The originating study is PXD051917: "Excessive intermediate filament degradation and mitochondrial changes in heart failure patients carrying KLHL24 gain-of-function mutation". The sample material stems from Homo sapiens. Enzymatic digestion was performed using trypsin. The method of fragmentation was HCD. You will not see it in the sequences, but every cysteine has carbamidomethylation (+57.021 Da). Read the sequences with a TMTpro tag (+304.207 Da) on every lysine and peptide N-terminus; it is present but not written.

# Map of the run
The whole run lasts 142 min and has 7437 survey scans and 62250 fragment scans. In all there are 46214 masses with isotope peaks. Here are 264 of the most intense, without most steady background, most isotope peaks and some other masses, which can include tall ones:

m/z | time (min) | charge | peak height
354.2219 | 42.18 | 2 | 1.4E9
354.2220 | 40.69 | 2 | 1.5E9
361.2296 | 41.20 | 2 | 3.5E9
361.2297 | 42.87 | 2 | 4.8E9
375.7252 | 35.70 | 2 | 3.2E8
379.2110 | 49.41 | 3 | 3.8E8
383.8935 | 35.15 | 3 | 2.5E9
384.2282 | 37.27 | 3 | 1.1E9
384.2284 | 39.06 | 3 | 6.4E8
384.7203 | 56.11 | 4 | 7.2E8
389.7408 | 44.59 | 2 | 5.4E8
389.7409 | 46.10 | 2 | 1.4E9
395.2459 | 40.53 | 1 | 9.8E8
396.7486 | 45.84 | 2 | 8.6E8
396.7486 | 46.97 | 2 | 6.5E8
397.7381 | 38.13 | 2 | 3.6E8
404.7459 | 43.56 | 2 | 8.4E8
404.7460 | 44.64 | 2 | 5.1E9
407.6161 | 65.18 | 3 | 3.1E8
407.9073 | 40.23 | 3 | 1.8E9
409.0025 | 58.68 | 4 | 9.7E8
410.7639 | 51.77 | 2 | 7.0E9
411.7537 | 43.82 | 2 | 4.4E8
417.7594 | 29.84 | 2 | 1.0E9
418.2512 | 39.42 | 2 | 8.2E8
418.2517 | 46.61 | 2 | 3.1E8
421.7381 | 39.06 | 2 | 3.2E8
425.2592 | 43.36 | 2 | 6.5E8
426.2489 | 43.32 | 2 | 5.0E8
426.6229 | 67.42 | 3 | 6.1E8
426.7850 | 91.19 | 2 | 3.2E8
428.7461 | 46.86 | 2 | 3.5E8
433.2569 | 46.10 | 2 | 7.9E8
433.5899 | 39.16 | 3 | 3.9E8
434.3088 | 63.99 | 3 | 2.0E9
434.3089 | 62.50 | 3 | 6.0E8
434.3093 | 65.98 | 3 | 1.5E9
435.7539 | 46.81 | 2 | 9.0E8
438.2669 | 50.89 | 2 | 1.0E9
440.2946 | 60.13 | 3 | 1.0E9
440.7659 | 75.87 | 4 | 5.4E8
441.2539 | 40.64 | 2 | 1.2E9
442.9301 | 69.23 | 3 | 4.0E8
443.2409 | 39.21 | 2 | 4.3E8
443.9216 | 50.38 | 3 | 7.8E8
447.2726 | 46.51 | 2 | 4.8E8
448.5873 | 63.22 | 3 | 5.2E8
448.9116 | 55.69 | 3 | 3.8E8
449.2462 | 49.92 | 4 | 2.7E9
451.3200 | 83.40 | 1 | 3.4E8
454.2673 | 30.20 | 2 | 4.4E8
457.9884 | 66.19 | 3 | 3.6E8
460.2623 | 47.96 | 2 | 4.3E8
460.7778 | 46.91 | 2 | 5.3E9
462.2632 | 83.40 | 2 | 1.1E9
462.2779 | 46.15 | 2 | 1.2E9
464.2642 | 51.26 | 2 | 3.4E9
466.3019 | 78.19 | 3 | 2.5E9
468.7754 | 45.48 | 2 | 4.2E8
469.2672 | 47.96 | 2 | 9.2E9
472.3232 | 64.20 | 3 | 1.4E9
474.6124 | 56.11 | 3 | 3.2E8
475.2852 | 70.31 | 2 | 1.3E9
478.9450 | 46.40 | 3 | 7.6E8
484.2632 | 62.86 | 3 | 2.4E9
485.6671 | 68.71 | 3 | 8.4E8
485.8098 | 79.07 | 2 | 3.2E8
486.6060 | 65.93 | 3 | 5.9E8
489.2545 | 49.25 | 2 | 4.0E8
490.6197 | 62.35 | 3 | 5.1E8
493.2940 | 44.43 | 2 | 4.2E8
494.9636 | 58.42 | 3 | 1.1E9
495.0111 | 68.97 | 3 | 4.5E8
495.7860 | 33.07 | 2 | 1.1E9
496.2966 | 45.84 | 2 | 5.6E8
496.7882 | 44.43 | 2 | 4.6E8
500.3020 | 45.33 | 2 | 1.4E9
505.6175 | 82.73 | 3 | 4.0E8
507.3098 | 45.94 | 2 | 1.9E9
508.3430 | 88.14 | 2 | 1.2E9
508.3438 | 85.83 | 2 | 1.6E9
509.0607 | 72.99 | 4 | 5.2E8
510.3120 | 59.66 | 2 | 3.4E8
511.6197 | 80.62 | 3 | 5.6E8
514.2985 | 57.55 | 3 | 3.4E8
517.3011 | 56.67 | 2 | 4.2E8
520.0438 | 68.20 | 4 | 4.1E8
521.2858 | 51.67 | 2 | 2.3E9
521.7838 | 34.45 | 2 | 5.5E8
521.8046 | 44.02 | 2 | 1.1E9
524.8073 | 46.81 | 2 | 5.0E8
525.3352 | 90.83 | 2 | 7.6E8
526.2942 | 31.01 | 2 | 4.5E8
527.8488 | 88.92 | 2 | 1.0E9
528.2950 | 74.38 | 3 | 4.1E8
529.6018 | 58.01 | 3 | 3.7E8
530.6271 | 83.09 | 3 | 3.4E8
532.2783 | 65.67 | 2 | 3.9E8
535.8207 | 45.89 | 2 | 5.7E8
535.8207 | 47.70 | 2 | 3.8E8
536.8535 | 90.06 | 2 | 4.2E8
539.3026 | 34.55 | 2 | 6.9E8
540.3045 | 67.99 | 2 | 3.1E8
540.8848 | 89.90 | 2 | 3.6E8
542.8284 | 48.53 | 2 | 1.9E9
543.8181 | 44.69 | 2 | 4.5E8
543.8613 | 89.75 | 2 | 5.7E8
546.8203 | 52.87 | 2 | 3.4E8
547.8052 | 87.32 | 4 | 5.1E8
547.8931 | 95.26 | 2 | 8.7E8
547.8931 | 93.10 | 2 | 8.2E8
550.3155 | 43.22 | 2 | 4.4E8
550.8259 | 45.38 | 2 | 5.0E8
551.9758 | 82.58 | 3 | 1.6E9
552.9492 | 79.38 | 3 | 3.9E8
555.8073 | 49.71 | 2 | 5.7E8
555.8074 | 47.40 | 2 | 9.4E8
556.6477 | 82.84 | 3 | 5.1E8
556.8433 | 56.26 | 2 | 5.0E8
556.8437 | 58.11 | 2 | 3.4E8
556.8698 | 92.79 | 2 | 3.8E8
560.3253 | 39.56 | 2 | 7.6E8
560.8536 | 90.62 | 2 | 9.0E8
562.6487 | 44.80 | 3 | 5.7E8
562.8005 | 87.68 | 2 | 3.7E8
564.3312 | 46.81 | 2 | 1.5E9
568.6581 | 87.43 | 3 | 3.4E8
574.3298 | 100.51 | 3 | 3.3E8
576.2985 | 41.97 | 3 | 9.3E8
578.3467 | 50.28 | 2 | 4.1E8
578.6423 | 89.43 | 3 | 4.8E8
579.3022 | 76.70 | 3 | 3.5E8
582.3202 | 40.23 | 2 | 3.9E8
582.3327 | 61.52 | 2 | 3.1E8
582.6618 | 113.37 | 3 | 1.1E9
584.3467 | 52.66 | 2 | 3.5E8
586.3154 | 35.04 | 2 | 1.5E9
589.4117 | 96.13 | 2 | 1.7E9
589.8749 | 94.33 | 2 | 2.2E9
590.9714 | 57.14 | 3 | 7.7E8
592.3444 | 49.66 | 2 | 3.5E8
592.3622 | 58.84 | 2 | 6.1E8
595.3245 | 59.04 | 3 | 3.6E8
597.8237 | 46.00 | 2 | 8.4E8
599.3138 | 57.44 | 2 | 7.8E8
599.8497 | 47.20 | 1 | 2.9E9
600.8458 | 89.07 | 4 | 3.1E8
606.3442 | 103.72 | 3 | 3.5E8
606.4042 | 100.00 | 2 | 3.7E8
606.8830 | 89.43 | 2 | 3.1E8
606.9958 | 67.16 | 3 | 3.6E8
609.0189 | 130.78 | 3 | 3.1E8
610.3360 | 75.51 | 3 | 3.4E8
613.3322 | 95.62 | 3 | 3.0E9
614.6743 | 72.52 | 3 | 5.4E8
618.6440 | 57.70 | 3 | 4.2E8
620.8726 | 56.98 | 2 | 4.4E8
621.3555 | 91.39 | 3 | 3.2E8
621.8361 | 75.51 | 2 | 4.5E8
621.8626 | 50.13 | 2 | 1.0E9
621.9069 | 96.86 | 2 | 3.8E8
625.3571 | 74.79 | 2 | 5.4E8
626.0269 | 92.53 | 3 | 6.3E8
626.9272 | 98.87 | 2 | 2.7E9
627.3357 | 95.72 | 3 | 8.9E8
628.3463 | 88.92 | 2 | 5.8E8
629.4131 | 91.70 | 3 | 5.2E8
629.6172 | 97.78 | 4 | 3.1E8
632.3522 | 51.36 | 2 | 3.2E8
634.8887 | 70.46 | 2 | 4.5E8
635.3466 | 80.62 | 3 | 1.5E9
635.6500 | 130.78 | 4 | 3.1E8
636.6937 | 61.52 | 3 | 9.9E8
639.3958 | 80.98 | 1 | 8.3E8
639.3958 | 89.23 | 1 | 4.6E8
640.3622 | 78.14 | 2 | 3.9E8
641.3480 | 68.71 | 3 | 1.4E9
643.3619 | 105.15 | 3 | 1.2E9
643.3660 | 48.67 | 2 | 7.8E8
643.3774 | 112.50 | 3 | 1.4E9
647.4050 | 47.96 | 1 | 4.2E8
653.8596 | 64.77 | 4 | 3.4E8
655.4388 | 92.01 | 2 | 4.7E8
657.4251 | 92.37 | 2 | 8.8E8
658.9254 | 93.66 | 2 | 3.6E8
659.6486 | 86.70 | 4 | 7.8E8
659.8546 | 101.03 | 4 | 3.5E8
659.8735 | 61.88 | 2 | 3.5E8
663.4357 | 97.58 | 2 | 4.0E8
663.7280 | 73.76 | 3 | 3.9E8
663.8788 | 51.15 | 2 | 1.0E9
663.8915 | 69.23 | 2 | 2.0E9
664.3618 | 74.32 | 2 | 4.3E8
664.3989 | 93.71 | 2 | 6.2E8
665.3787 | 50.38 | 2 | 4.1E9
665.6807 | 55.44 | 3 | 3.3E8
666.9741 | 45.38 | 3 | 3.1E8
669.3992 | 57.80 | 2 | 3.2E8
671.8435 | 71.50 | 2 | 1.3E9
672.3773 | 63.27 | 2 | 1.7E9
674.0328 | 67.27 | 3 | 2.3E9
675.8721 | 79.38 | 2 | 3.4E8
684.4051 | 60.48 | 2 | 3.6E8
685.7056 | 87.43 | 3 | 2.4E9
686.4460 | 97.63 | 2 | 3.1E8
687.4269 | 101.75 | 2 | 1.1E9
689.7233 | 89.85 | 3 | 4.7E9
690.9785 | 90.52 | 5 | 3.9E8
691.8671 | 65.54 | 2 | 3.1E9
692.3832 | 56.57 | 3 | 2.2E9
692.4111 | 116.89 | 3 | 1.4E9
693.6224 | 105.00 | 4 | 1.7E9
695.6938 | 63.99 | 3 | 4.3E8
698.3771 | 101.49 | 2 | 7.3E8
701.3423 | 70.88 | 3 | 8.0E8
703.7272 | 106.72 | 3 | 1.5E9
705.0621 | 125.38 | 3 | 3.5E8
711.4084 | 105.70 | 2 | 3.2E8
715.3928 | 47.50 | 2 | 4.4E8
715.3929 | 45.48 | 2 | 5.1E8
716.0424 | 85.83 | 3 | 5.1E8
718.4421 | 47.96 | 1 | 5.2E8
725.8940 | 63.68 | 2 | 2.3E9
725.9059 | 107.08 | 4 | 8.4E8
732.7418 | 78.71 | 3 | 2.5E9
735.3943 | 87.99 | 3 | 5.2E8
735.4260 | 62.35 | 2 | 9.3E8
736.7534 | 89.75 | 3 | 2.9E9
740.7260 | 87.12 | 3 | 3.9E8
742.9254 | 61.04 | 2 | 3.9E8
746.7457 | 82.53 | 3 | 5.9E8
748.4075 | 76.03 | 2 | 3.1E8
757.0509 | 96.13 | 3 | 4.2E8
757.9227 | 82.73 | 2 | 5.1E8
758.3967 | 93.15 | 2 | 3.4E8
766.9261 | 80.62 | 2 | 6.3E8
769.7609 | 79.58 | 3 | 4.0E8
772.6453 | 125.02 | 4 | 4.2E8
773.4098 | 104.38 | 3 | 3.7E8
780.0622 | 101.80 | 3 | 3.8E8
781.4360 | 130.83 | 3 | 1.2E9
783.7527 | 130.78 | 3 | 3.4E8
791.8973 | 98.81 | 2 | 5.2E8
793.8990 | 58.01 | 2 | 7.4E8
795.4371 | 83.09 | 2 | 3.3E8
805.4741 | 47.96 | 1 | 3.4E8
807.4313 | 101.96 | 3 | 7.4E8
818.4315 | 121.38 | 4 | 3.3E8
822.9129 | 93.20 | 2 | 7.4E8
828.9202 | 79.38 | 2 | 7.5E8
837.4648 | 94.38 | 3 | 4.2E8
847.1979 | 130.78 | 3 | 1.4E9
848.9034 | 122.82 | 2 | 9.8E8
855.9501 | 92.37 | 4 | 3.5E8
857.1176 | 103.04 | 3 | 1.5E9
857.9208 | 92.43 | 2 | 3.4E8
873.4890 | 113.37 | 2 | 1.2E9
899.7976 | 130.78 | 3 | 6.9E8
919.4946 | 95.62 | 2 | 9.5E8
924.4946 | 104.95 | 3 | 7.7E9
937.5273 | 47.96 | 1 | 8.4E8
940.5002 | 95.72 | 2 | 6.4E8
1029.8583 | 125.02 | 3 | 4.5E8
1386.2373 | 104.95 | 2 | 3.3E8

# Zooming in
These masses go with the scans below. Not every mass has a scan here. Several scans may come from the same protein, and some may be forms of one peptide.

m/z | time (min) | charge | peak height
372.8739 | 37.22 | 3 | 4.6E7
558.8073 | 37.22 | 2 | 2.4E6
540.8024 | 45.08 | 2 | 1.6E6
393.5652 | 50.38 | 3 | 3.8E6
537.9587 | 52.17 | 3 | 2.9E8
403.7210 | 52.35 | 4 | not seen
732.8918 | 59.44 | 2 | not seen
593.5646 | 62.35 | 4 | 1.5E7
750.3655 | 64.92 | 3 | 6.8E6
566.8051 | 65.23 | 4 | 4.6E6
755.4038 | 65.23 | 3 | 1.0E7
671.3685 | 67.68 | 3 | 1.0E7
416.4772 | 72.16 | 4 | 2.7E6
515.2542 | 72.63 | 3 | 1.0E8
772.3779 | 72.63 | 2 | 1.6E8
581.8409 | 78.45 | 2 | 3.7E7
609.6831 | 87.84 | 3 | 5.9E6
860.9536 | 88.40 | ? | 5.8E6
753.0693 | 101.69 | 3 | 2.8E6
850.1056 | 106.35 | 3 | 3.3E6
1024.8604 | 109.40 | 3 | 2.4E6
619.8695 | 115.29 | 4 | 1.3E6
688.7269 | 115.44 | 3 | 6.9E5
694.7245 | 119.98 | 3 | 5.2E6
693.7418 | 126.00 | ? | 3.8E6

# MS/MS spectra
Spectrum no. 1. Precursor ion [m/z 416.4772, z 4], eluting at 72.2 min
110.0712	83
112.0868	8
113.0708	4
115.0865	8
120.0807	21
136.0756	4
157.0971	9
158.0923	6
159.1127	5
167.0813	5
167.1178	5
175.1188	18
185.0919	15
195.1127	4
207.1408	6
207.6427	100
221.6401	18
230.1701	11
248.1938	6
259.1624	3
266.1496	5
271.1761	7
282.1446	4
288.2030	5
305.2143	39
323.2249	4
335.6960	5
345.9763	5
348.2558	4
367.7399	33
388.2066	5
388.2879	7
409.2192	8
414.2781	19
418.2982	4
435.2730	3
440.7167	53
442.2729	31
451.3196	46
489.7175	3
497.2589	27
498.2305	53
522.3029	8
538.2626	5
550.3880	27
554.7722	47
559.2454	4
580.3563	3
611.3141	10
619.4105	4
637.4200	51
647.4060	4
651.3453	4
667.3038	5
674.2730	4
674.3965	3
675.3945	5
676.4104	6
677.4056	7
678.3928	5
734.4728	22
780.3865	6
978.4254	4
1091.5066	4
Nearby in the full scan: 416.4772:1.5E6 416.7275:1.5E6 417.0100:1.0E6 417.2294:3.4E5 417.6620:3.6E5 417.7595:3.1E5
Ions assigned:
* 288.2030 = y2
* 435.2730 = y3
* 522.3029 = y4
* 651.3453 = y5
* 780.3865 = y6
* 497.2589 = y8++
* 554.7722 = y9++
* 611.3141 = y10++
* 442.2729 = b1
* 221.6401 = b1++
* 335.6960 = b3++
* 271.1761 = y2-NH3
* 1091.5066 = y9-NH3
* 414.2781 = a1
* 110.0712 = Imm-H
* 112.0868 = Imm-R-NH3
* 120.0807 = Imm-F
* 305.2143 = whole tag
Peptide: HIDGREESFRI, 99%
Protein: Branched-chain alpha-ketoacid dehydrogenase kinase (BCKDK, O14874)

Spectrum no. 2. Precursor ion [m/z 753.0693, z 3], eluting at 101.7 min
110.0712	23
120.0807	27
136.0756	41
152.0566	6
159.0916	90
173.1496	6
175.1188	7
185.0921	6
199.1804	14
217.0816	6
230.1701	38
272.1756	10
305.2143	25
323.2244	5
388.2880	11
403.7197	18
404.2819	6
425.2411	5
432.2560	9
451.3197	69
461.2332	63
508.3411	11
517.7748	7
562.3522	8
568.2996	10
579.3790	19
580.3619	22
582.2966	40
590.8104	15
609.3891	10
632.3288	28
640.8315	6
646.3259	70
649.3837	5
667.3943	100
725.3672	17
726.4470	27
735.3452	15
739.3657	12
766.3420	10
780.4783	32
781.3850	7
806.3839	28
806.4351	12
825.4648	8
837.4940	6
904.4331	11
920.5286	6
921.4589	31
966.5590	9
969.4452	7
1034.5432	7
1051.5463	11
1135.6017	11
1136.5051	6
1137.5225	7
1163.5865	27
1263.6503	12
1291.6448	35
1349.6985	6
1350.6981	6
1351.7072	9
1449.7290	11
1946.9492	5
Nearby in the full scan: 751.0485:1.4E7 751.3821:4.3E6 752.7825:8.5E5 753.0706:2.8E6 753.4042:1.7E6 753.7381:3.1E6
Ions assigned:
* 451.3197 = y1
* 580.3619 = y2
* 667.3943 = y3
* 780.4783 = y4
* 966.5590 = y5
* 806.4351 = b4
* 403.7197 = b4++
* 921.4589 = b5
* 461.2332 = b5++
* 1034.5432 = b6
* 517.7748 = b6++
* 1163.5865 = b7
* 582.2966 = b7++
* 1291.6448 = b8
* 646.3259 = b8++
* 739.3657 = b9++
* 562.3522 = y2-H2O
* 649.3837 = y3-H2O
* 904.4331 = b5-NH3
* 1263.6503 = a8
* 217.0816 = TD internal
* 159.0916 = Imm-W
* 305.2143 = whole tag
Peptide: RETDDLEQWISEK, 99%
Protein: Spectrin beta chain, erythrocytic (SPTB, P11277)

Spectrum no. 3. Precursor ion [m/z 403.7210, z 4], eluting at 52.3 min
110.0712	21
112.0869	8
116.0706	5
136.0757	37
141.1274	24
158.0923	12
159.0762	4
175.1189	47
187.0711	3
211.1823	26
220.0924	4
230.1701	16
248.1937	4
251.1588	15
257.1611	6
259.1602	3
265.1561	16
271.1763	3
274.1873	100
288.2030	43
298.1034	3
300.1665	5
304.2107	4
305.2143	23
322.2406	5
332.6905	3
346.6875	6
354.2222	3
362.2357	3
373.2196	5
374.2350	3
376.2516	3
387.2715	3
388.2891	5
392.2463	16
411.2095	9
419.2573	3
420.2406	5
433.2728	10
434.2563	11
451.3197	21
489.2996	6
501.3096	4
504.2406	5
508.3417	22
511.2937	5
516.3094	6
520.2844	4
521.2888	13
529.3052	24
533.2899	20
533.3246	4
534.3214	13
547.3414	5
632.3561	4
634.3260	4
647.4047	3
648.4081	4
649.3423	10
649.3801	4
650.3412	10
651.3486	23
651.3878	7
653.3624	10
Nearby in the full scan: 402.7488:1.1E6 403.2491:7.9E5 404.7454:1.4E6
Ions assigned:
* 451.3197 = y1
* 508.3417 = y2
* 392.2463 = b1
* 529.3052 = b2
* 265.1561 = b2++
* 346.6875 = b3++
* 411.2095 = b4++
* 504.2406 = b6++
* 511.2937 = b2-H2O
* 501.3096 = a2
* 110.0712 = Imm-H
* 136.0757 = Imm-Y
* 305.2143 = whole tag
Peptide: SHYEEGPGK, 99%
Protein: Cytochrome c oxidase subunit 7C, mitochondrial (COX7C, P15954)

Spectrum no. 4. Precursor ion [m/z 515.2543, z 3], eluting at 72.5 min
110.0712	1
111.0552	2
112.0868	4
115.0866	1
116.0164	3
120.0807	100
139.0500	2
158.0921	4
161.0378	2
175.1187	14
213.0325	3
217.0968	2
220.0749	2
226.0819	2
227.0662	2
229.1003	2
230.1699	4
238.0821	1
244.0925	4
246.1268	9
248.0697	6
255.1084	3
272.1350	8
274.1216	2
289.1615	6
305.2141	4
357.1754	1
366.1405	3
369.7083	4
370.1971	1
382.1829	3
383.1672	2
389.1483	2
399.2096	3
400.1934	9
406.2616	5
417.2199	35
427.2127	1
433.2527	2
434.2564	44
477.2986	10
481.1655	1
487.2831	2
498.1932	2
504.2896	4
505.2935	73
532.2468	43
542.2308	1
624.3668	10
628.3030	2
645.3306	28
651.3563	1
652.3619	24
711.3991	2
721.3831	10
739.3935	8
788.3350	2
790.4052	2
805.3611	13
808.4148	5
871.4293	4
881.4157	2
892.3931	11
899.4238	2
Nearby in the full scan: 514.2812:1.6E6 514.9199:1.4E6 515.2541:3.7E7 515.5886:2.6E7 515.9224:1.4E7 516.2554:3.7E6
Ions assigned:
* 175.1187 = y1
* 289.1615 = y2
* 417.2199 = y3
* 532.2468 = y4
* 645.3306 = y5
* 805.3611 = y6
* 892.3931 = y7
* 434.2564 = b1
* 505.2935 = b2
* 652.3619 = b3
* 739.3935 = b4
* 899.4238 = b5
* 158.0921 = y1-NH3
* 272.1350 = y2-NH3
* 399.2096 = y3-H2O
* 400.1934 = y3-NH3
* 628.3030 = y5-NH3
* 788.3350 = y6-NH3
* 487.2831 = b2-H2O
* 721.3831 = b4-H2O
* 881.4157 = b5-H2O
* 406.2616 = a1
* 477.2986 = a2
* 624.3668 = a3
* 711.3991 = a4
* 871.4293 = a5
* 220.0749 = SC-CO internal
* 244.0925 = DQ internal
* 246.1268 = CI-CO internal
* 248.0697 = SC internal
* 274.1216 = CI internal
* 357.1754 = IDQ internal
* 389.1483 = CID internal
* 112.0868 = Imm-R-NH3
* 120.0807 = Imm-F
* 305.2141 = whole tag
Peptide: EAFSCIDQNR, 99%
Protein: Myosin regulatory light chain 2, atrial isoform (MYL7, Q01449)

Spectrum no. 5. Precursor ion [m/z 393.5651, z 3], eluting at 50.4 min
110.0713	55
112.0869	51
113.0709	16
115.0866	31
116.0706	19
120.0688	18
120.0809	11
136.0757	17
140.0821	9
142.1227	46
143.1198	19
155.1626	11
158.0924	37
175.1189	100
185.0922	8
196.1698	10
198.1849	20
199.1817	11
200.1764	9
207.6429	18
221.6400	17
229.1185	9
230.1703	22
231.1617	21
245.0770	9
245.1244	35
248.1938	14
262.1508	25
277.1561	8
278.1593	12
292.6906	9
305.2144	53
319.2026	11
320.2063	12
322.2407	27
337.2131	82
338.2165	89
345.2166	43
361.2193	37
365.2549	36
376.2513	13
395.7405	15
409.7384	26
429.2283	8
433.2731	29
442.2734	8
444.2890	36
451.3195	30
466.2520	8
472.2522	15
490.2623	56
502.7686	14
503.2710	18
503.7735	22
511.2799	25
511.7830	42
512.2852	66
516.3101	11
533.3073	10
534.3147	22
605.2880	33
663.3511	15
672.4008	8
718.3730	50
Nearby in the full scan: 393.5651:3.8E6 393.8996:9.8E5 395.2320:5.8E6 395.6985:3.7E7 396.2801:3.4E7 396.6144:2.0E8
Ions assigned:
* 175.1189 = y1
* 262.1508 = y2
* 361.2193 = y3
* 490.2623 = y4
* 605.2880 = y5
* 718.3730 = y6
* 231.1617 = b1++
* 345.2166 = b3++
* 409.7384 = b4++
* 158.0924 = y1-NH3
* 245.1244 = y2-NH3
* 472.2522 = y4-H2O
* 672.4008 = b3-NH3
* 112.0869 = Imm-R-NH3
* 305.2144 = whole tag
Peptide: RLDEVSR, 99%
Protein: Ribosome-binding protein 1 (RRBP1, Q9P2E9)

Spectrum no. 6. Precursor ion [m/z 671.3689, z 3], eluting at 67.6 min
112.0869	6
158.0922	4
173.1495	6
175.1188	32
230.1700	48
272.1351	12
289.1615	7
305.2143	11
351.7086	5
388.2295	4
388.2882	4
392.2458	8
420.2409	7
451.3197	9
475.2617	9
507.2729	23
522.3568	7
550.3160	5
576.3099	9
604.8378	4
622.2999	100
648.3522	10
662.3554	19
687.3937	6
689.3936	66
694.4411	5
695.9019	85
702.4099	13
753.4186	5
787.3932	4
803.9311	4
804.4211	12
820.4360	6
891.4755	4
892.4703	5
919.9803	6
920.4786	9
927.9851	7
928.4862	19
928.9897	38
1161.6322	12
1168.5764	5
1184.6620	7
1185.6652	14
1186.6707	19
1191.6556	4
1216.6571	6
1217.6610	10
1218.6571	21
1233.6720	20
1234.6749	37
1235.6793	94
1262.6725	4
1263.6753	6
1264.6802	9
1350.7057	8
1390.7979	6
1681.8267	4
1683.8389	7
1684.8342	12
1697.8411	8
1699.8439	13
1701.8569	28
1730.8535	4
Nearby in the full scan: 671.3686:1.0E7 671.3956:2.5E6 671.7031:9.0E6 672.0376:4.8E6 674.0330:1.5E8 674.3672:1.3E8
Ions assigned:
* 175.1188 = y1
* 289.1615 = y2
* 388.2295 = y3
* 475.2617 = y4
* 576.3099 = y5
* 689.3936 = y6
* 804.4211 = y7
* 1390.7979 = y10
* 695.9019 = y10++
* 753.4186 = y11++
* 392.2458 = b1
* 507.2729 = b2
* 622.2999 = b3
* 604.8378 = b6++
* 662.3554 = b7++
* 158.0922 = y1-NH3
* 272.1351 = y2-NH3
* 787.3932 = y7-NH3
* 687.3937 = y10-NH3++
* 1191.6556 = b6-NH3
* 803.9311 = b10-H2O++
* 702.4099 = DPGK internal
* 112.0869 = Imm-R-NH3
* 305.2143 = whole tag
Peptide: SDDPGKDLTSVNR, 99%
Protein: Spectrin beta chain, erythrocytic (SPTB, P11277)

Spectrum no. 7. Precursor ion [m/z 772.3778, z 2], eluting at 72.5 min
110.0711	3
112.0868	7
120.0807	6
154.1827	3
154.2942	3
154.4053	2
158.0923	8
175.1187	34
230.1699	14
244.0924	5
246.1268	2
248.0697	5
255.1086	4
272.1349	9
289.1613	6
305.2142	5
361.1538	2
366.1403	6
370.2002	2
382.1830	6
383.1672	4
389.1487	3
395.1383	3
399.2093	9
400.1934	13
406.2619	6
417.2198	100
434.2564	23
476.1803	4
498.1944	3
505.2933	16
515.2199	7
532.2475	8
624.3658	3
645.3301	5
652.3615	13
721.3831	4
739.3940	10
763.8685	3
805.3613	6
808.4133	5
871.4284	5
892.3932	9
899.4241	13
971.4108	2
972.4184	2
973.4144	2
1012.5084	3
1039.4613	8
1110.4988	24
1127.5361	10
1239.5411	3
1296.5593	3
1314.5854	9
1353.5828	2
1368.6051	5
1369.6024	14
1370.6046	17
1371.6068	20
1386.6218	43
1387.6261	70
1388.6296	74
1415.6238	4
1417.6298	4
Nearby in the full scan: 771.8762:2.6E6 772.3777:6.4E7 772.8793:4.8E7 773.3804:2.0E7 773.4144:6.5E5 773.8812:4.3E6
Same neutral mass as scan 4, in a different charge state and at about the same time. Shared peaks include scan 4's b5, y1, y2, y3, y4, y5, y6 and y7.
Ions assigned:
* 175.1187 = y1
* 289.1613 = y2
* 417.2198 = y3
* 532.2475 = y4
* 645.3301 = y5
* 805.3613 = y6
* 892.3932 = y7
* 1039.4613 = y8
* 1110.4988 = y9
* 434.2564 = b1
* 505.2933 = b2
* 652.3615 = b3
* 739.3940 = b4
* 899.4241 = b5
* 1012.5084 = b6
* 1127.5361 = b7
* 158.0923 = y1-NH3
* 272.1349 = y2-NH3
* 399.2093 = y3-H2O
* 400.1934 = y3-NH3
* 515.2199 = y4-NH3
* 721.3831 = b4-H2O
* 406.2619 = a1
* 624.3658 = a3
* 871.4284 = a5
* 763.8685 = parent-NH3++
* 244.0924 = DQ internal
* 248.0697 = SC internal
* 361.1538 = SCI internal
* 389.1487 = CID internal
* 395.1383 = FSC internal
* 476.1803 = SCID internal
* 112.0868 = Imm-R-NH3
* 120.0807 = Imm-F
* 305.2142 = whole tag
Peptide: EAFSCIDQNR, 99%
Protein: Myosin regulatory light chain 2, atrial isoform (MYL7, Q01449)

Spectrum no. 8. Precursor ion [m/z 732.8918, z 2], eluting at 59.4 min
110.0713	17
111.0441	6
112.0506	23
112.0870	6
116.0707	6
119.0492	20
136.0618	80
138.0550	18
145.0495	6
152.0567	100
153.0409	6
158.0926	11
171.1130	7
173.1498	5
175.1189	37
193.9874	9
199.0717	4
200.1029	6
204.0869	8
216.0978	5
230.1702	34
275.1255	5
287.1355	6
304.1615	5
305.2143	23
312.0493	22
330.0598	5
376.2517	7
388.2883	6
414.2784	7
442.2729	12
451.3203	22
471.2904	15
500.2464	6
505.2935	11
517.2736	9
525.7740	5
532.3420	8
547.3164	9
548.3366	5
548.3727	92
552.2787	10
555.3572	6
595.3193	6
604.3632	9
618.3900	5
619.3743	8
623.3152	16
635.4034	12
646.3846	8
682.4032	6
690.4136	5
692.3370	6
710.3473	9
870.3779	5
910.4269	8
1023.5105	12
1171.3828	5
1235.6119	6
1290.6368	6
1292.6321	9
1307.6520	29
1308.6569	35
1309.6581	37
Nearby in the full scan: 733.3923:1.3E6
Ions assigned:
* 175.1189 = y1
* 304.1615 = y2
* 517.2736 = y4
* 910.4269 = y7
* 1023.5105 = y8
* 442.2729 = b1
* 555.3572 = b2
* 158.0926 = y1-NH3
* 287.1355 = y2-NH3
* 500.2464 = y4-NH3
* 414.2784 = a1
* 110.0713 = Imm-H
* 112.0870 = Imm-R-NH3
* 305.2143 = whole tag
Peptide: HLTYENVER, 90%
Protein: Ras-related protein Rab-11B (RAB11B, Q15907) (or a close relative)

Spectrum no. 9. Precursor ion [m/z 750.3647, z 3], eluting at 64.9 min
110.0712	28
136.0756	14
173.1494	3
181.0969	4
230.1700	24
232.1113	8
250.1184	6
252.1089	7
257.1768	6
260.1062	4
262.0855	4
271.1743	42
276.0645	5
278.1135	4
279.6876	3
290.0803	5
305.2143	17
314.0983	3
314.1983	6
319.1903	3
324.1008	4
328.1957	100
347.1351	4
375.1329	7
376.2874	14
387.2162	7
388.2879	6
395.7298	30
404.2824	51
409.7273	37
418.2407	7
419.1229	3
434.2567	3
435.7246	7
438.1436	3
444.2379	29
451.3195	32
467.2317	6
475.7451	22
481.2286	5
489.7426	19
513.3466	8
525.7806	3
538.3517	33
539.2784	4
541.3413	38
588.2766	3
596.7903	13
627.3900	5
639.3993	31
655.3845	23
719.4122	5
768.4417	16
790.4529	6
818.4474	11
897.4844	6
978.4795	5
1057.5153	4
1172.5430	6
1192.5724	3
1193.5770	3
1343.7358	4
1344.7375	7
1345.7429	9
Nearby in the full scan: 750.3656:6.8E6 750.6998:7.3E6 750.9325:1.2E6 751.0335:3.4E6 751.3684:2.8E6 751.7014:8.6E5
Ions assigned:
* 451.3195 = y1
* 538.3517 = y2
* 639.3993 = y3
* 768.4417 = y4
* 897.4844 = y5
* 1057.5153 = y6
* 1172.5430 = y7
* 404.2824 = b1
* 541.3413 = b2
* 271.1743 = b2++
* 655.3845 = b3
* 328.1957 = b3++
* 818.4474 = b4
* 409.7273 = b4++
* 978.4795 = b5
* 489.7426 = b5++
* 539.2784 = b6++
* 1192.5724 = b7
* 596.7903 = b7++
* 319.1903 = b3-H2O++
* 481.2286 = b5-NH3++
* 588.2766 = b7-NH3++
* 376.2874 = a1
* 513.3466 = a2
* 627.3900 = a3
* 790.4529 = a4
* 232.1113 = CV-CO internal
* 250.1184 = NY-CO internal
* 252.1089 = HN internal
* 260.1062 = CV internal
* 262.0855 = CE-CO internal
* 276.0645 = DC internal
* 278.1135 = NY internal
* 290.0803 = CE internal
* 324.1008 = YC internal
* 375.1329 = CVD internal
* 419.1229 = CEE internal
* 438.1436 = NYC internal
* 110.0712 = Imm-H
* 136.0756 = Imm-Y
* 305.2143 = whole tag
* 1193.5770 = b7 M+1
Peptide: VHNYCVDCEETSK, 99%
Protein: Spectrin beta chain, erythrocytic (SPTB, P11277)

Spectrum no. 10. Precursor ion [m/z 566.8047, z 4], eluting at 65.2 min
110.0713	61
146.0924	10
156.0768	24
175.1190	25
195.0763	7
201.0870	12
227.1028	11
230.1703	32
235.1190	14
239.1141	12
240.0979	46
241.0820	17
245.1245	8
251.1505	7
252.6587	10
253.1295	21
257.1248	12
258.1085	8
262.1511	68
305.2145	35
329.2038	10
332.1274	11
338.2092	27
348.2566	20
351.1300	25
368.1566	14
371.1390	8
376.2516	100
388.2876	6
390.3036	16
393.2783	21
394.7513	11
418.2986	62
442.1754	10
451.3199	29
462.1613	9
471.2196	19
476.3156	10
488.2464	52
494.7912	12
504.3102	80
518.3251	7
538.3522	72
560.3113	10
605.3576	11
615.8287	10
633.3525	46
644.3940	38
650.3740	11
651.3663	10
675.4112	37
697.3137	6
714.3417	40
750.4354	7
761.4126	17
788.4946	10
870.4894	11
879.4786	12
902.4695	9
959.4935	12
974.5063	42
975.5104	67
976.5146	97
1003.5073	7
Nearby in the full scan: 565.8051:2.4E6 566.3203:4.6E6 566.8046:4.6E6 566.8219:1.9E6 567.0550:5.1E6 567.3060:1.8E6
Ions assigned:
* 451.3199 = y1
* 538.3522 = y2
* 675.4112 = y3
* 338.2092 = y3++
* 788.4946 = y4
* 394.7513 = y4++
* 494.7912 = y6++
* 560.3113 = y7++
* 376.2516 = b1
* 504.3102 = b2
* 633.3525 = b3
* 761.4126 = b4
* 329.2038 = y3-H2O++
* 615.8287 = y8-NH3++
* 348.2566 = a1
* 476.3156 = a2
* 605.3576 = a3
* 332.1274 = MAE internal
* 110.0713 = Imm-H
* 305.2145 = whole tag
Peptide: AQEQQQQMAELHSK, 99%
Protein: Ribosome-binding protein 1 (RRBP1, Q9P2E9)

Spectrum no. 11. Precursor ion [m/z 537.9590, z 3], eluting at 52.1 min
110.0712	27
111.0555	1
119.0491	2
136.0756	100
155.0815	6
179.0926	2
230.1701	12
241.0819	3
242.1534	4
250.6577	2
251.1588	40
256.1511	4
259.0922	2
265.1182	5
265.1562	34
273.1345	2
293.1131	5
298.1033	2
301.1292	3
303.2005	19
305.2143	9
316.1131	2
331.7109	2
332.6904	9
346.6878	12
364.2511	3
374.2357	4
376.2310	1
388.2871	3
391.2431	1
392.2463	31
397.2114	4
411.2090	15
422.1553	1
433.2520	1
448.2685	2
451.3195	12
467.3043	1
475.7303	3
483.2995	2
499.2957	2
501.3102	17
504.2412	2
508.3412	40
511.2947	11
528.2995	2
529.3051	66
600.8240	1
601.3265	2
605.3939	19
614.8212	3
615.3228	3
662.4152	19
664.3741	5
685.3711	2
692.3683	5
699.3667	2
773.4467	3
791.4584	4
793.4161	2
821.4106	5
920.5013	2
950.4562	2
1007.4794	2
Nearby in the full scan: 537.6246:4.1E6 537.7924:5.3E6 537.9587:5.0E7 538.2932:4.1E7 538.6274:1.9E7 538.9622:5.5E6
Same neutral mass as scan 3, in a different charge state and at about the same time. Recurring here: scan 3's b1, b2, b2++, b3++, b4++, b6++, y1 and y2.
Ions assigned:
* 451.3195 = y1
* 508.3412 = y2
* 605.3939 = y3
* 303.2005 = y3++
* 662.4152 = y4
* 331.7109 = y4++
* 791.4584 = y5
* 920.5013 = y6
* 392.2463 = b1
* 529.3051 = b2
* 265.1562 = b2++
* 692.3683 = b3
* 346.6878 = b3++
* 821.4106 = b4
* 411.2090 = b4++
* 950.4562 = b5
* 475.7303 = b5++
* 1007.4794 = b6
* 504.2412 = b6++
* 773.4467 = y5-H2O
* 511.2947 = b2-H2O
* 256.1511 = b2-H2O++
* 364.2511 = a1
* 501.3102 = a2
* 664.3741 = a3
* 793.4161 = a4
* 155.0815 = GP internal
* 241.0819 = EE-H2O internal
* 259.0922 = EE internal
* 265.1182 = YE-CO internal
* 273.1345 = HY-CO internal
* 293.1131 = YE internal
* 298.1033 = EEG-H2O internal
* 301.1292 = HY internal
* 316.1131 = EEG internal
* 422.1553 = YEE internal
* 110.0712 = Imm-H
* 136.0756 = Imm-Y
* 305.2143 = whole tag
Peptide: SHYEEGPGK, 99%
Protein: Cytochrome c oxidase subunit 7C, mitochondrial (COX7C, P15954)

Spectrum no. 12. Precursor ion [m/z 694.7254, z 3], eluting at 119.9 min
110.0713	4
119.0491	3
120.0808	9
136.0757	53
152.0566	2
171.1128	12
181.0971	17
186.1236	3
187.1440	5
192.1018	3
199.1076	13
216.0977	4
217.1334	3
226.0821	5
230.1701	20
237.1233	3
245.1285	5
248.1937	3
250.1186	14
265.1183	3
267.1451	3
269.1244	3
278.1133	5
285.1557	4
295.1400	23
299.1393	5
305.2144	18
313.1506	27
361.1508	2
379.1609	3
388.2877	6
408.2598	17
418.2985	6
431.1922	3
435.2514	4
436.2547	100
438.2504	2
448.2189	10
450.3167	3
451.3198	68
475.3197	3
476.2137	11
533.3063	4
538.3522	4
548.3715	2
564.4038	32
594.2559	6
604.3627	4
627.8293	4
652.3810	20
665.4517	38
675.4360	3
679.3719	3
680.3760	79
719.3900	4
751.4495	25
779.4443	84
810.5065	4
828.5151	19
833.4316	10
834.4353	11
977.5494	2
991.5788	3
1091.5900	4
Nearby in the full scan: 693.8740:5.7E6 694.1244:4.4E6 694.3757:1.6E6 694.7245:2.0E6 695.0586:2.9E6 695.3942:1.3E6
Ions assigned:
* 451.3198 = y1
* 564.4038 = y2
* 665.4517 = y3
* 828.5151 = y4
* 991.5788 = y5
* 436.2547 = b1
* 533.3063 = b2
* 680.3760 = b3
* 779.4443 = b4
* 977.5494 = b6
* 1091.5900 = b7
* 810.5065 = y4-H2O
* 408.2598 = a1
* 652.3810 = a3
* 751.4495 = a4
* 171.1128 = PT-CO internal
* 181.0971 = PT-H2O internal
* 199.1076 = PT internal
* 216.0977 = TN internal
* 217.1334 = PF-CO internal
* 237.1233 = YT-CO internal
* 245.1285 = PF internal
* 250.1186 = NY-CO internal
* 265.1183 = YT internal
* 278.1133 = NY internal
* 295.1400 = PTN-H2O internal
* 313.1506 = PTN internal
* 361.1508 = TNY-H2O internal
* 379.1609 = TNY internal
* 476.2137 = PTNY internal
* 120.0808 = Imm-F
* 136.0757 = Imm-Y
* 305.2144 = whole tag
Peptide: MPFVPTNYYTLK, 99%
Protein: Aminomethyltransferase, mitochondrial (AMT, P48728)

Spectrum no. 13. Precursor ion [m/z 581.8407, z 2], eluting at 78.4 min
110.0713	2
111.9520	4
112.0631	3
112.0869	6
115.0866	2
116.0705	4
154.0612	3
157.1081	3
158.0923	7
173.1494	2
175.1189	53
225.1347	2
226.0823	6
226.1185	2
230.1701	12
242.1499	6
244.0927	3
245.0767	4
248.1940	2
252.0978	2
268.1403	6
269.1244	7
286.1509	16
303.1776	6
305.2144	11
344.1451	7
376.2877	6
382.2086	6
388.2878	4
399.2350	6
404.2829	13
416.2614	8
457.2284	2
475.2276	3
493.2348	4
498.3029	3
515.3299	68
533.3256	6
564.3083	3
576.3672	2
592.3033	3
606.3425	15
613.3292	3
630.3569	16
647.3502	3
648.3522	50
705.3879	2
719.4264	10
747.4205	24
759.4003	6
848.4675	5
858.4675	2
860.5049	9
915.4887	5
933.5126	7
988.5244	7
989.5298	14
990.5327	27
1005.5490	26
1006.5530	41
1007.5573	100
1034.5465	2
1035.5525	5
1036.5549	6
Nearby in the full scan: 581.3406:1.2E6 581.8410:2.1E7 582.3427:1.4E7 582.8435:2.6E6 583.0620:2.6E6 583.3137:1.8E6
Ions assigned:
* 175.1189 = y1
* 303.1776 = y2
* 416.2614 = y3
* 515.3299 = y4
* 630.3569 = y5
* 759.4003 = y6
* 404.2829 = b1
* 533.3256 = b2
* 648.3522 = b3
* 747.4205 = b4
* 860.5049 = b5
* 157.1081 = y1-H2O
* 158.0923 = y1-NH3
* 286.1509 = y2-NH3
* 399.2350 = y3-NH3
* 498.3029 = y4-NH3
* 613.3292 = y5-NH3
* 376.2877 = a1
* 719.4264 = a4
* 242.1499 = LQ internal
* 245.0767 = ED internal
* 344.1451 = EDV internal
* 457.2284 = EDVL internal
* 112.0869 = Imm-R-NH3
* 305.2144 = whole tag
Peptide: VEDVLQR, 99%
Protein: Spectrin beta chain, erythrocytic (SPTB, P11277) (or a close relative)

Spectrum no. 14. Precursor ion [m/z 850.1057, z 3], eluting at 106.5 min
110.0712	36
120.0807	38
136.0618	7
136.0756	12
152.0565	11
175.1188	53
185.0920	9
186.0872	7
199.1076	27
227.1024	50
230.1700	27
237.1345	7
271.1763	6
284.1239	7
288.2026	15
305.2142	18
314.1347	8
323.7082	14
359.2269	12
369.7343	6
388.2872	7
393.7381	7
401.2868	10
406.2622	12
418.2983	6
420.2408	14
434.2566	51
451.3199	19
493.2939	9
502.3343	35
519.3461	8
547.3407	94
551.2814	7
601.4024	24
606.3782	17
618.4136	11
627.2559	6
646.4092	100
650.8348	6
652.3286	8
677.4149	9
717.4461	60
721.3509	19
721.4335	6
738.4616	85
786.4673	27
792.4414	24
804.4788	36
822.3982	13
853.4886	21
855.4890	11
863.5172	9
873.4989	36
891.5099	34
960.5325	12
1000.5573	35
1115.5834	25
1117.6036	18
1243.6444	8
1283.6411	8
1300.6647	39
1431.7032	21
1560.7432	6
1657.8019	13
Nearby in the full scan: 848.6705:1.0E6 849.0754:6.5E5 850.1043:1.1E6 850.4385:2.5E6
Ions assigned:
* 175.1188 = y1
* 288.2026 = y2
* 401.2868 = y3
* 502.3343 = y4
* 601.4024 = y5
* 738.4616 = y6
* 369.7343 = y6++
* 853.4886 = y7
* 1000.5573 = y8
* 1115.5834 = y9
* 1243.6444 = y10
* 1300.6647 = y11
* 650.8348 = y11++
* 1431.7032 = y12
* 1560.7432 = y13
* 1657.8019 = y14
* 434.2566 = b1
* 547.3407 = b2
* 646.4092 = b3
* 717.4461 = b4
* 804.4788 = b5
* 891.5099 = b6
* 1117.6036 = b8
* 271.1763 = y2-NH3
* 721.4335 = y6-NH3
* 1283.6411 = y11-NH3
* 786.4673 = b5-H2O
* 873.4989 = b6-H2O
* 406.2622 = a1
* 519.3461 = a2
* 618.4136 = a3
* 863.5172 = a6
* 185.0920 = SP internal
* 186.0872 = GQ internal
* 199.1076 = PE-CO internal
* 227.1024 = PE internal
* 237.1345 = HV internal
* 314.1347 = SPE internal
* 110.0712 = Imm-H
* 120.0807 = Imm-F
* 305.2142 = whole tag
Peptide: ELVASSPEMGQDFDHVTLLR, 99%
Protein: Spectrin beta chain, erythrocytic (SPTB, P11277)

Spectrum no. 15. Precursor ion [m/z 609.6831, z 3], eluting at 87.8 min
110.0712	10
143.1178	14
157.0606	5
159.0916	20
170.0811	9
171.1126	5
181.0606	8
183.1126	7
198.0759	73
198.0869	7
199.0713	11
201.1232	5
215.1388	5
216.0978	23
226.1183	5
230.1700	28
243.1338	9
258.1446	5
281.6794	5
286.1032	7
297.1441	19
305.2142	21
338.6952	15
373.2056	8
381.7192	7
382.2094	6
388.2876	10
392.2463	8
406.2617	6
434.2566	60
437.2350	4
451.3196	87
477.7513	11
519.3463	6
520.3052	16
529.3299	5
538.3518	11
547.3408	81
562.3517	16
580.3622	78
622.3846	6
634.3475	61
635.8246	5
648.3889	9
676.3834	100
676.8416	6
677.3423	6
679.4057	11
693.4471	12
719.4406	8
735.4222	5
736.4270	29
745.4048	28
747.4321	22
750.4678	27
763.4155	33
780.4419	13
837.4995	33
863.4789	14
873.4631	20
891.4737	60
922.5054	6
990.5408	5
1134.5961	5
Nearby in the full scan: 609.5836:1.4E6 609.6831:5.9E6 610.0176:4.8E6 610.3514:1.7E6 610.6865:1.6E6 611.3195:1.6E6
Ions assigned:
* 451.3196 = y1
* 580.3622 = y2
* 693.4471 = y3
* 750.4678 = y4
* 837.4995 = y5
* 434.2566 = b1
* 547.3408 = b2
* 676.3834 = b3
* 763.4155 = b4
* 891.4737 = b5
* 990.5408 = b6
* 1134.5961 = b8
* 562.3517 = y2-H2O
* 281.6794 = y2-H2O++
* 529.3299 = b2-H2O
* 745.4048 = b4-H2O
* 873.4631 = b5-H2O
* 406.2617 = a1
* 519.3463 = a2
* 648.3889 = a3
* 735.4222 = a4
* 863.4789 = a5
* 143.1178 = GL-CO internal
* 171.1126 = GL internal
* 198.0869 = SQ-H2O internal
* 215.1388 = LE-CO internal
* 216.0978 = SQ internal
* 243.1338 = LE internal
* 258.1446 = SGL internal
* 305.2142 = whole tag
Peptide: ELESQVSGLEK, 99%
Protein: Ribosome-binding protein 1 (RRBP1, Q9P2E9)

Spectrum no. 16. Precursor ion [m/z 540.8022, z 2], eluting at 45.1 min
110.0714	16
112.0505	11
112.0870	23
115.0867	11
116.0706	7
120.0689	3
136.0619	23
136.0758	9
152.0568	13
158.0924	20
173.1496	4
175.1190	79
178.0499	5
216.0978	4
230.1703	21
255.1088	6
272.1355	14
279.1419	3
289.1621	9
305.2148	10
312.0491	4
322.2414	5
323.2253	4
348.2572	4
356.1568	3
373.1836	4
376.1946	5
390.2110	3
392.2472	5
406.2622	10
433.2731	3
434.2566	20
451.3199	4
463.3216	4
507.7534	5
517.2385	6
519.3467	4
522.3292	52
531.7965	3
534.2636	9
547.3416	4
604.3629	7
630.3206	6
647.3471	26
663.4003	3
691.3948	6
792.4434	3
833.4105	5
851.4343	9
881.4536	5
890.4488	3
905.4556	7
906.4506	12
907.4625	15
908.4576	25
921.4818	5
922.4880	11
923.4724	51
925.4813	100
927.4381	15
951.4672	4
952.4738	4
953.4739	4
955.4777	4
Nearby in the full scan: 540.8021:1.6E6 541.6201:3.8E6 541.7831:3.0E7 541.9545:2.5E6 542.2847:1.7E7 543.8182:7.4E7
Ions assigned:
* 175.1190 = y1
* 289.1621 = y2
* 390.2110 = y3
* 534.2636 = y5
* 647.3471 = y6
* 434.2566 = b1
* 547.3416 = b2
* 604.3629 = b3
* 691.3948 = b4
* 792.4434 = b5
* 158.0924 = y1-NH3
* 272.1355 = y2-NH3
* 373.1836 = y3-NH3
* 517.2385 = y5-NH3
* 630.3206 = y6-NH3
* 406.2622 = a1
* 519.3467 = a2
* 663.4003 = a4
* 531.7965 = parent-H2O++
* 112.0870 = Imm-R-NH3
* 305.2148 = whole tag
Peptide: EIGSTNR, 99%
Protein: tRNA (uracil-5-)-methyltransferase homolog A (TRMT2A, Q8IZ69)

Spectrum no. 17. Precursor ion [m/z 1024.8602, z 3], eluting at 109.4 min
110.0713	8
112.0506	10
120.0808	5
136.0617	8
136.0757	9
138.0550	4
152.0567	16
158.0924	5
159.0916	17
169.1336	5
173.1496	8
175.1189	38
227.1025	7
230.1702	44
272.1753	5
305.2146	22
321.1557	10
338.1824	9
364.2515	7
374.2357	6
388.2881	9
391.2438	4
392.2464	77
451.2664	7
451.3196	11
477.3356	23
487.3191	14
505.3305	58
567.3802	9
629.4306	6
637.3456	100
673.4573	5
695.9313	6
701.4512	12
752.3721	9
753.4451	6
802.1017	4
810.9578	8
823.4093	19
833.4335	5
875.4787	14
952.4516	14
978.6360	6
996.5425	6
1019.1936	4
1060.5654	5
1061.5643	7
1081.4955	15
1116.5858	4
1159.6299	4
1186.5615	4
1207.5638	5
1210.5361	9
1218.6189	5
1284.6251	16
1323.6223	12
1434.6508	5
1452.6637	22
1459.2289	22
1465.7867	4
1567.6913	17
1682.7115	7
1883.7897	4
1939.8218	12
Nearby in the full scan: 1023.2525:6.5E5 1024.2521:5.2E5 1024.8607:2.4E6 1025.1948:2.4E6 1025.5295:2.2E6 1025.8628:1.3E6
Ions assigned:
* 175.1189 = y1
* 338.1824 = y2
* 451.2664 = y3
* 637.3456 = y4
* 752.3721 = y5
* 823.4093 = y6
* 952.4516 = y7
* 1081.4955 = y8
* 1210.5361 = y9
* 1323.6223 = y10
* 1452.6637 = y11
* 1567.6913 = y12
* 1682.7115 = y13
* 1939.8218 = y16
* 1186.5615 = y17++
* 1284.6251 = y19++
* 392.2464 = b1
* 505.3305 = b2
* 701.4512 = b4
* 567.3802 = b5++
* 695.9313 = b8++
* 753.4451 = b9++
* 810.9578 = b10++
* 875.4787 = b11++
* 996.5425 = b13++
* 1218.6189 = b17++
* 158.0924 = y1-NH3
* 321.1557 = y2-NH3
* 1434.6508 = y11-H2O
* 487.3191 = b2-H2O
* 1116.5858 = b15-H2O++
* 364.2515 = a1
* 477.3356 = a2
* 673.4573 = a4
* 1019.1936 = parent-NH3+++
* 629.4306 = PVK internal
* 136.0757 = Imm-Y
* 159.0916 = Imm-W
* 305.2146 = whole tag
Peptide: SIPVKGAEDDELEEEADWIYR, 99%
Protein: Transcription elongation factor SPT6 (SUPT6H, Q7KZ85)

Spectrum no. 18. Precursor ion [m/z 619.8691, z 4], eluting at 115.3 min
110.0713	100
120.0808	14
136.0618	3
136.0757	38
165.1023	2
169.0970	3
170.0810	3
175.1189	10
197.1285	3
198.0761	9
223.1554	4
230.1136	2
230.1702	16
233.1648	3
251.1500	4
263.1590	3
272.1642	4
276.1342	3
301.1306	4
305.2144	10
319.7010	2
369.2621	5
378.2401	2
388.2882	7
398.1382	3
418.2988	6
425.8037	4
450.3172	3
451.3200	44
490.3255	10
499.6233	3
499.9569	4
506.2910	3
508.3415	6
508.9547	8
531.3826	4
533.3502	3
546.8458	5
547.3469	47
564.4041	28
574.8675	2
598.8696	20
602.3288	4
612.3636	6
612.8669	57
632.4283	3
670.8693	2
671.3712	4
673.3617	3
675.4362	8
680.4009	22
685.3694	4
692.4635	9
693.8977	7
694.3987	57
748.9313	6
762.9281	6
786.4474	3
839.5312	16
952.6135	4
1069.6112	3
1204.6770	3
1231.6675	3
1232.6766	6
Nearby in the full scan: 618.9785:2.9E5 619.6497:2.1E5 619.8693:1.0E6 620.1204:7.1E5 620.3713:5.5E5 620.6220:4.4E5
Ions assigned:
* 451.3200 = y1
* 564.4041 = y2
* 692.4635 = y3
* 839.5312 = y4
* 952.6135 = y5
* 369.2621 = b1++
* 425.8037 = b2++
* 490.3255 = b3++
* 547.3469 = b4++
* 612.8669 = b5++
* 694.3987 = b6++
* 762.9281 = b7++
* 508.9547 = b7+++
* 675.4362 = y3-NH3
* 223.1554 = HL-CO internal
* 251.1500 = HL internal
* 276.1342 = FQ internal
* 301.1306 = YH internal
* 110.0713 = Imm-H
* 120.0808 = Imm-F
* 136.0757 = Imm-Y
* 305.2144 = whole tag
Peptide: KLENMYHLFQLK, 99%
Protein: Spectrin beta chain, erythrocytic (SPTB, P11277)

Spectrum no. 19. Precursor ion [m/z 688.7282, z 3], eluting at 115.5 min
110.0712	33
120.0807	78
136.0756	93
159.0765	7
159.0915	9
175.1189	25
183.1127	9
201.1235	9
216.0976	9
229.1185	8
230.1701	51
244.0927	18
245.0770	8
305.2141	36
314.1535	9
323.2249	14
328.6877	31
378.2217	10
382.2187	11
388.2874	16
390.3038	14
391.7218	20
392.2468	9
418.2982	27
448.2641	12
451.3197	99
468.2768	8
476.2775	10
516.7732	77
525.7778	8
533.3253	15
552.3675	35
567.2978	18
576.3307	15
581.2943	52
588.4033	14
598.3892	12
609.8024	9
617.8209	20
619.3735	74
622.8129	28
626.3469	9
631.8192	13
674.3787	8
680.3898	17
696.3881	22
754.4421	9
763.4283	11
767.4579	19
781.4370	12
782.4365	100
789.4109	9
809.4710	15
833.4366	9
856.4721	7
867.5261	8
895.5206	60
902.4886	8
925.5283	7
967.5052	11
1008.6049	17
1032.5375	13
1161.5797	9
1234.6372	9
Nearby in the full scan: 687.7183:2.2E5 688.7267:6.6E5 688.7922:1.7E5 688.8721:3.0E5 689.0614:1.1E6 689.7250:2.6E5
Ions assigned:
* 451.3197 = y1
* 552.3675 = y2
* 767.4579 = y4
* 925.5283 = y6
* 392.2468 = b1
* 619.3735 = b3
* 782.4365 = b4
* 895.5206 = b5
* 1008.6049 = b6
* 754.4421 = a4
* 867.5261 = a5
* 136.0756 = Imm-Y
* 305.2141 = whole tag
Peptide: SLNYLLMSASQTK, 99%
Protein: Zinc finger FYVE domain-containing protein 26 (ZFYVE26, Q68DK2)

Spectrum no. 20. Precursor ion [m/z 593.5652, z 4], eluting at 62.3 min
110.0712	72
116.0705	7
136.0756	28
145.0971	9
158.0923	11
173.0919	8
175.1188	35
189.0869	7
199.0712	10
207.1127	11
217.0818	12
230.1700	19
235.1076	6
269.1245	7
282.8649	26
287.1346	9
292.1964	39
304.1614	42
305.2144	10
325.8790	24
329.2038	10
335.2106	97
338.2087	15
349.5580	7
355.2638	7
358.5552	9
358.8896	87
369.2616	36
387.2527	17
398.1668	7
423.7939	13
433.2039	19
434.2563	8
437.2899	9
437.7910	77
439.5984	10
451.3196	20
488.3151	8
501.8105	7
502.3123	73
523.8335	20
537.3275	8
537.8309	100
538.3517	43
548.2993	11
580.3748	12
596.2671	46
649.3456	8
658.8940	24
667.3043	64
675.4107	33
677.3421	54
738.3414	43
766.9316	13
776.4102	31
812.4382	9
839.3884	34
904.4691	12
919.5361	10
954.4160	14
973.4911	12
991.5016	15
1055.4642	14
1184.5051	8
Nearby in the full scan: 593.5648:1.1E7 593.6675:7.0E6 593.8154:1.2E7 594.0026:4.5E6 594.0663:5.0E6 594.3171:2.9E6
Ions assigned:
* 175.1188 = y1
* 304.1614 = y2
* 433.2039 = y3
* 596.2671 = y4
* 667.3043 = y5
* 738.3414 = y6
* 839.3884 = y7
* 954.4160 = y8
* 1055.4642 = y9
* 1184.5051 = y10
* 369.2616 = b1++
* 437.7910 = b2++
* 292.1964 = b2+++
* 502.3123 = b3++
* 335.2106 = b3+++
* 537.8309 = b4++
* 358.8896 = b4+++
* 658.8940 = b6++
* 439.5984 = b6+++
* 766.9316 = b8++
* 158.0923 = y1-NH3
* 287.1346 = y2-NH3
* 145.0971 = TA-CO internal
* 173.0919 = TA internal
* 189.0869 = TD-CO internal
* 199.0712 = TD-H2O internal
* 207.1127 = AY-CO internal
* 217.0818 = TD internal
* 235.1076 = AY internal
* 110.0712 = Imm-H
* 136.0756 = Imm-Y
* 305.2144 = whole tag
Peptide: KHEAIETDTAAYEER, 99%
Protein: Spectrin beta chain, erythrocytic (SPTB, P11277)
Apparently also in the isolation window: ENEVQSLHSK [z=3] - y1 451.3196, y2 538.3517, b2 548.2993, y3 675.4107, b3 677.3421, b4 776.4102, b5 904.4691, b6 991.5016

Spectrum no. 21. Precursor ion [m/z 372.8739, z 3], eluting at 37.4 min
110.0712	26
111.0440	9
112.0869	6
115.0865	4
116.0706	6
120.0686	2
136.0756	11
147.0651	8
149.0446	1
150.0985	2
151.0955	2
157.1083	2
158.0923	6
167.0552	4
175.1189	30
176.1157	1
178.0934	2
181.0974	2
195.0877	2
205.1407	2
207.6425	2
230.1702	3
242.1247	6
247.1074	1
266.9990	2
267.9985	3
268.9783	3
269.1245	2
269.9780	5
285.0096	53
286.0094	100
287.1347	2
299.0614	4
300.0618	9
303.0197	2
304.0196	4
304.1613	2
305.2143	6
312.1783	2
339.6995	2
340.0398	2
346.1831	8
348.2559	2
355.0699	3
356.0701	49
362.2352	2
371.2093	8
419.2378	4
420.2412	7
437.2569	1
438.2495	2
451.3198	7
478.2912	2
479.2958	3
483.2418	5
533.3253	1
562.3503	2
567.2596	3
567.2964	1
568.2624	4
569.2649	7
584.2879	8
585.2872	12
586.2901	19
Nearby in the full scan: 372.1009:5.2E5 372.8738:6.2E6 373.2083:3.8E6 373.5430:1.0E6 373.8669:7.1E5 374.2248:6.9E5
Ions assigned:
* 175.1189 = y1
* 346.1831 = y3
* 483.2418 = y4
* 242.1247 = y4++
* 584.2879 = y5
* 420.2412 = b1
* 533.3253 = b2
* 157.1083 = y1-H2O
* 158.0923 = y1-NH3
* 567.2596 = y5-NH3
* 110.0712 = Imm-H
* 112.0869 = Imm-R-NH3
* 305.2143 = whole tag
Peptide: DITHGNR, 98%
Protein: Large ribosomal subunit protein mL49 (MRPL49, Q13405)

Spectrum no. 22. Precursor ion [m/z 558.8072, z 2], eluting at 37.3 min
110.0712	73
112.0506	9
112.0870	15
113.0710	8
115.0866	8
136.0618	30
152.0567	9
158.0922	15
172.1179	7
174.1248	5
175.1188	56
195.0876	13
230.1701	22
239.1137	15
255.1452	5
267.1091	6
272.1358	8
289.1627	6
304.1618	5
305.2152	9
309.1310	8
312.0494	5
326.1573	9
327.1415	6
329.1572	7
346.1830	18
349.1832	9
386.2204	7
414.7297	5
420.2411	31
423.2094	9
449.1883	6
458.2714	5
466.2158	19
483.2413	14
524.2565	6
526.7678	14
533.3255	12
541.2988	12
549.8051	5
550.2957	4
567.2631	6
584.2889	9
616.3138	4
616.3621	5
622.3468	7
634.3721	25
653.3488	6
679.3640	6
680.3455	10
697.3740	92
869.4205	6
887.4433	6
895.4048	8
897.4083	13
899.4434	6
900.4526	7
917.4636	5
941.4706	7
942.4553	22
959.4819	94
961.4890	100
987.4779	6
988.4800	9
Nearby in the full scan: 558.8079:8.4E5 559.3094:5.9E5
The same neutral mass as scan 21, at another charge and at about the same time. Shared peaks include that scan's b1, b2, y1, y3, y4 and y5.
Ions assigned:
* 175.1188 = y1
* 289.1627 = y2
* 346.1830 = y3
* 483.2413 = y4
* 584.2889 = y5
* 697.3740 = y6
* 420.2411 = b1
* 533.3255 = b2
* 634.3721 = b3
* 386.2204 = b4++
* 414.7297 = b5++
* 158.0922 = y1-NH3
* 272.1358 = y2-NH3
* 329.1572 = y3-NH3
* 466.2158 = y4-NH3
* 567.2631 = y5-NH3
* 679.3640 = y6-H2O
* 680.3455 = y6-NH3
* 616.3621 = b3-H2O
* 549.8051 = parent-H2O++
* 550.2957 = parent-NH3++
* 195.0876 = HG internal
* 239.1137 = TH internal
* 309.1310 = HGN internal
* 110.0712 = Imm-H
* 112.0870 = Imm-R-NH3
* 305.2152 = whole tag
Peptide: DITHGNR, 99%
Protein: Large ribosomal subunit protein mL49 (MRPL49, Q13405)

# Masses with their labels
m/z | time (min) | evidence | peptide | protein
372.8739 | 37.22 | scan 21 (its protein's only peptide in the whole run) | DITHGNR | MRPL49 (rests on one peptide)
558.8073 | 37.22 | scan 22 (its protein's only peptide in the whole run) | DITHGNR | MRPL49 (rests on one peptide)
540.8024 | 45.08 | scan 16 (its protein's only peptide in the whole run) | EIGSTNR | TRMT2A (rests on one peptide)
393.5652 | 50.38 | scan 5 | RLDEVSR | RRBP1
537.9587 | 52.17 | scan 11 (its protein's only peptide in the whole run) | SHYEEGPGK | COX7C (rests on one peptide)
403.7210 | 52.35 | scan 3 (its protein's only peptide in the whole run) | SHYEEGPGK | COX7C (rests on one peptide)
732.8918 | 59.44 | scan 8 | HLTYENVER | RAB11B (or a close relative)
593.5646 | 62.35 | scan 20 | KHEAIETDTAAYEER | SPTB
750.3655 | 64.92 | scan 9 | VHNYCVDCEETSK | SPTB
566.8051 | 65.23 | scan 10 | AQEQQQQMAELHSK | RRBP1
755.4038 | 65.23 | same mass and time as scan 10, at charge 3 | AQEQQQQMAELHSK | RRBP1
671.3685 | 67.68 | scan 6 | SDDPGKDLTSVNR | SPTB
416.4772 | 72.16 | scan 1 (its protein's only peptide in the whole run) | HIDGREESFRI | BCKDK (rests on one peptide)
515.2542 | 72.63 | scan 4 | EAFSCIDQNR | MYL7
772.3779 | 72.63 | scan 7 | EAFSCIDQNR | MYL7
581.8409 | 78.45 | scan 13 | VEDVLQR | SPTB (or a close relative)
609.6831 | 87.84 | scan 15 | ELESQVSGLEK | RRBP1
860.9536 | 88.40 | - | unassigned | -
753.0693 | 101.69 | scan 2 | RETDDLEQWISEK | SPTB
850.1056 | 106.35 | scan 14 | ELVASSPEMGQDFDHVTLLR | SPTB
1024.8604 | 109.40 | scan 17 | SIPVKGAEDDELEEEADWIYR | SUPT6H
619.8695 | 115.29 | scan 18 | KLENMYHLFQLK | SPTB
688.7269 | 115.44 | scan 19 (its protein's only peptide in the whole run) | SLNYLLMSASQTK | ZFYVE26 (rests on one peptide)
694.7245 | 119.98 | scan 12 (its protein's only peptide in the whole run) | MPFVPTNYYTLK | AMT (rests on one peptide)
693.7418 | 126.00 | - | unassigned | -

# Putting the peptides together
- Scans 2, 6, 9, 13, 14, 18 and 20: 7 peptides of Spectrin beta chain, erythrocytic (SPTB, P11277). These scans cover residues 463-477, 956-968, 1404-1416, 1534-1540 and 1685-1729 of its 2137 residues. 1 of the peptides could also come from a close relative.
- Scans 5, 10 and 15: 3 peptides of Ribosome-binding protein 1 (RRBP1, Q9P2E9). These scans cover residues 883-889, 908-921 and 991-1001 of its 1410 residues.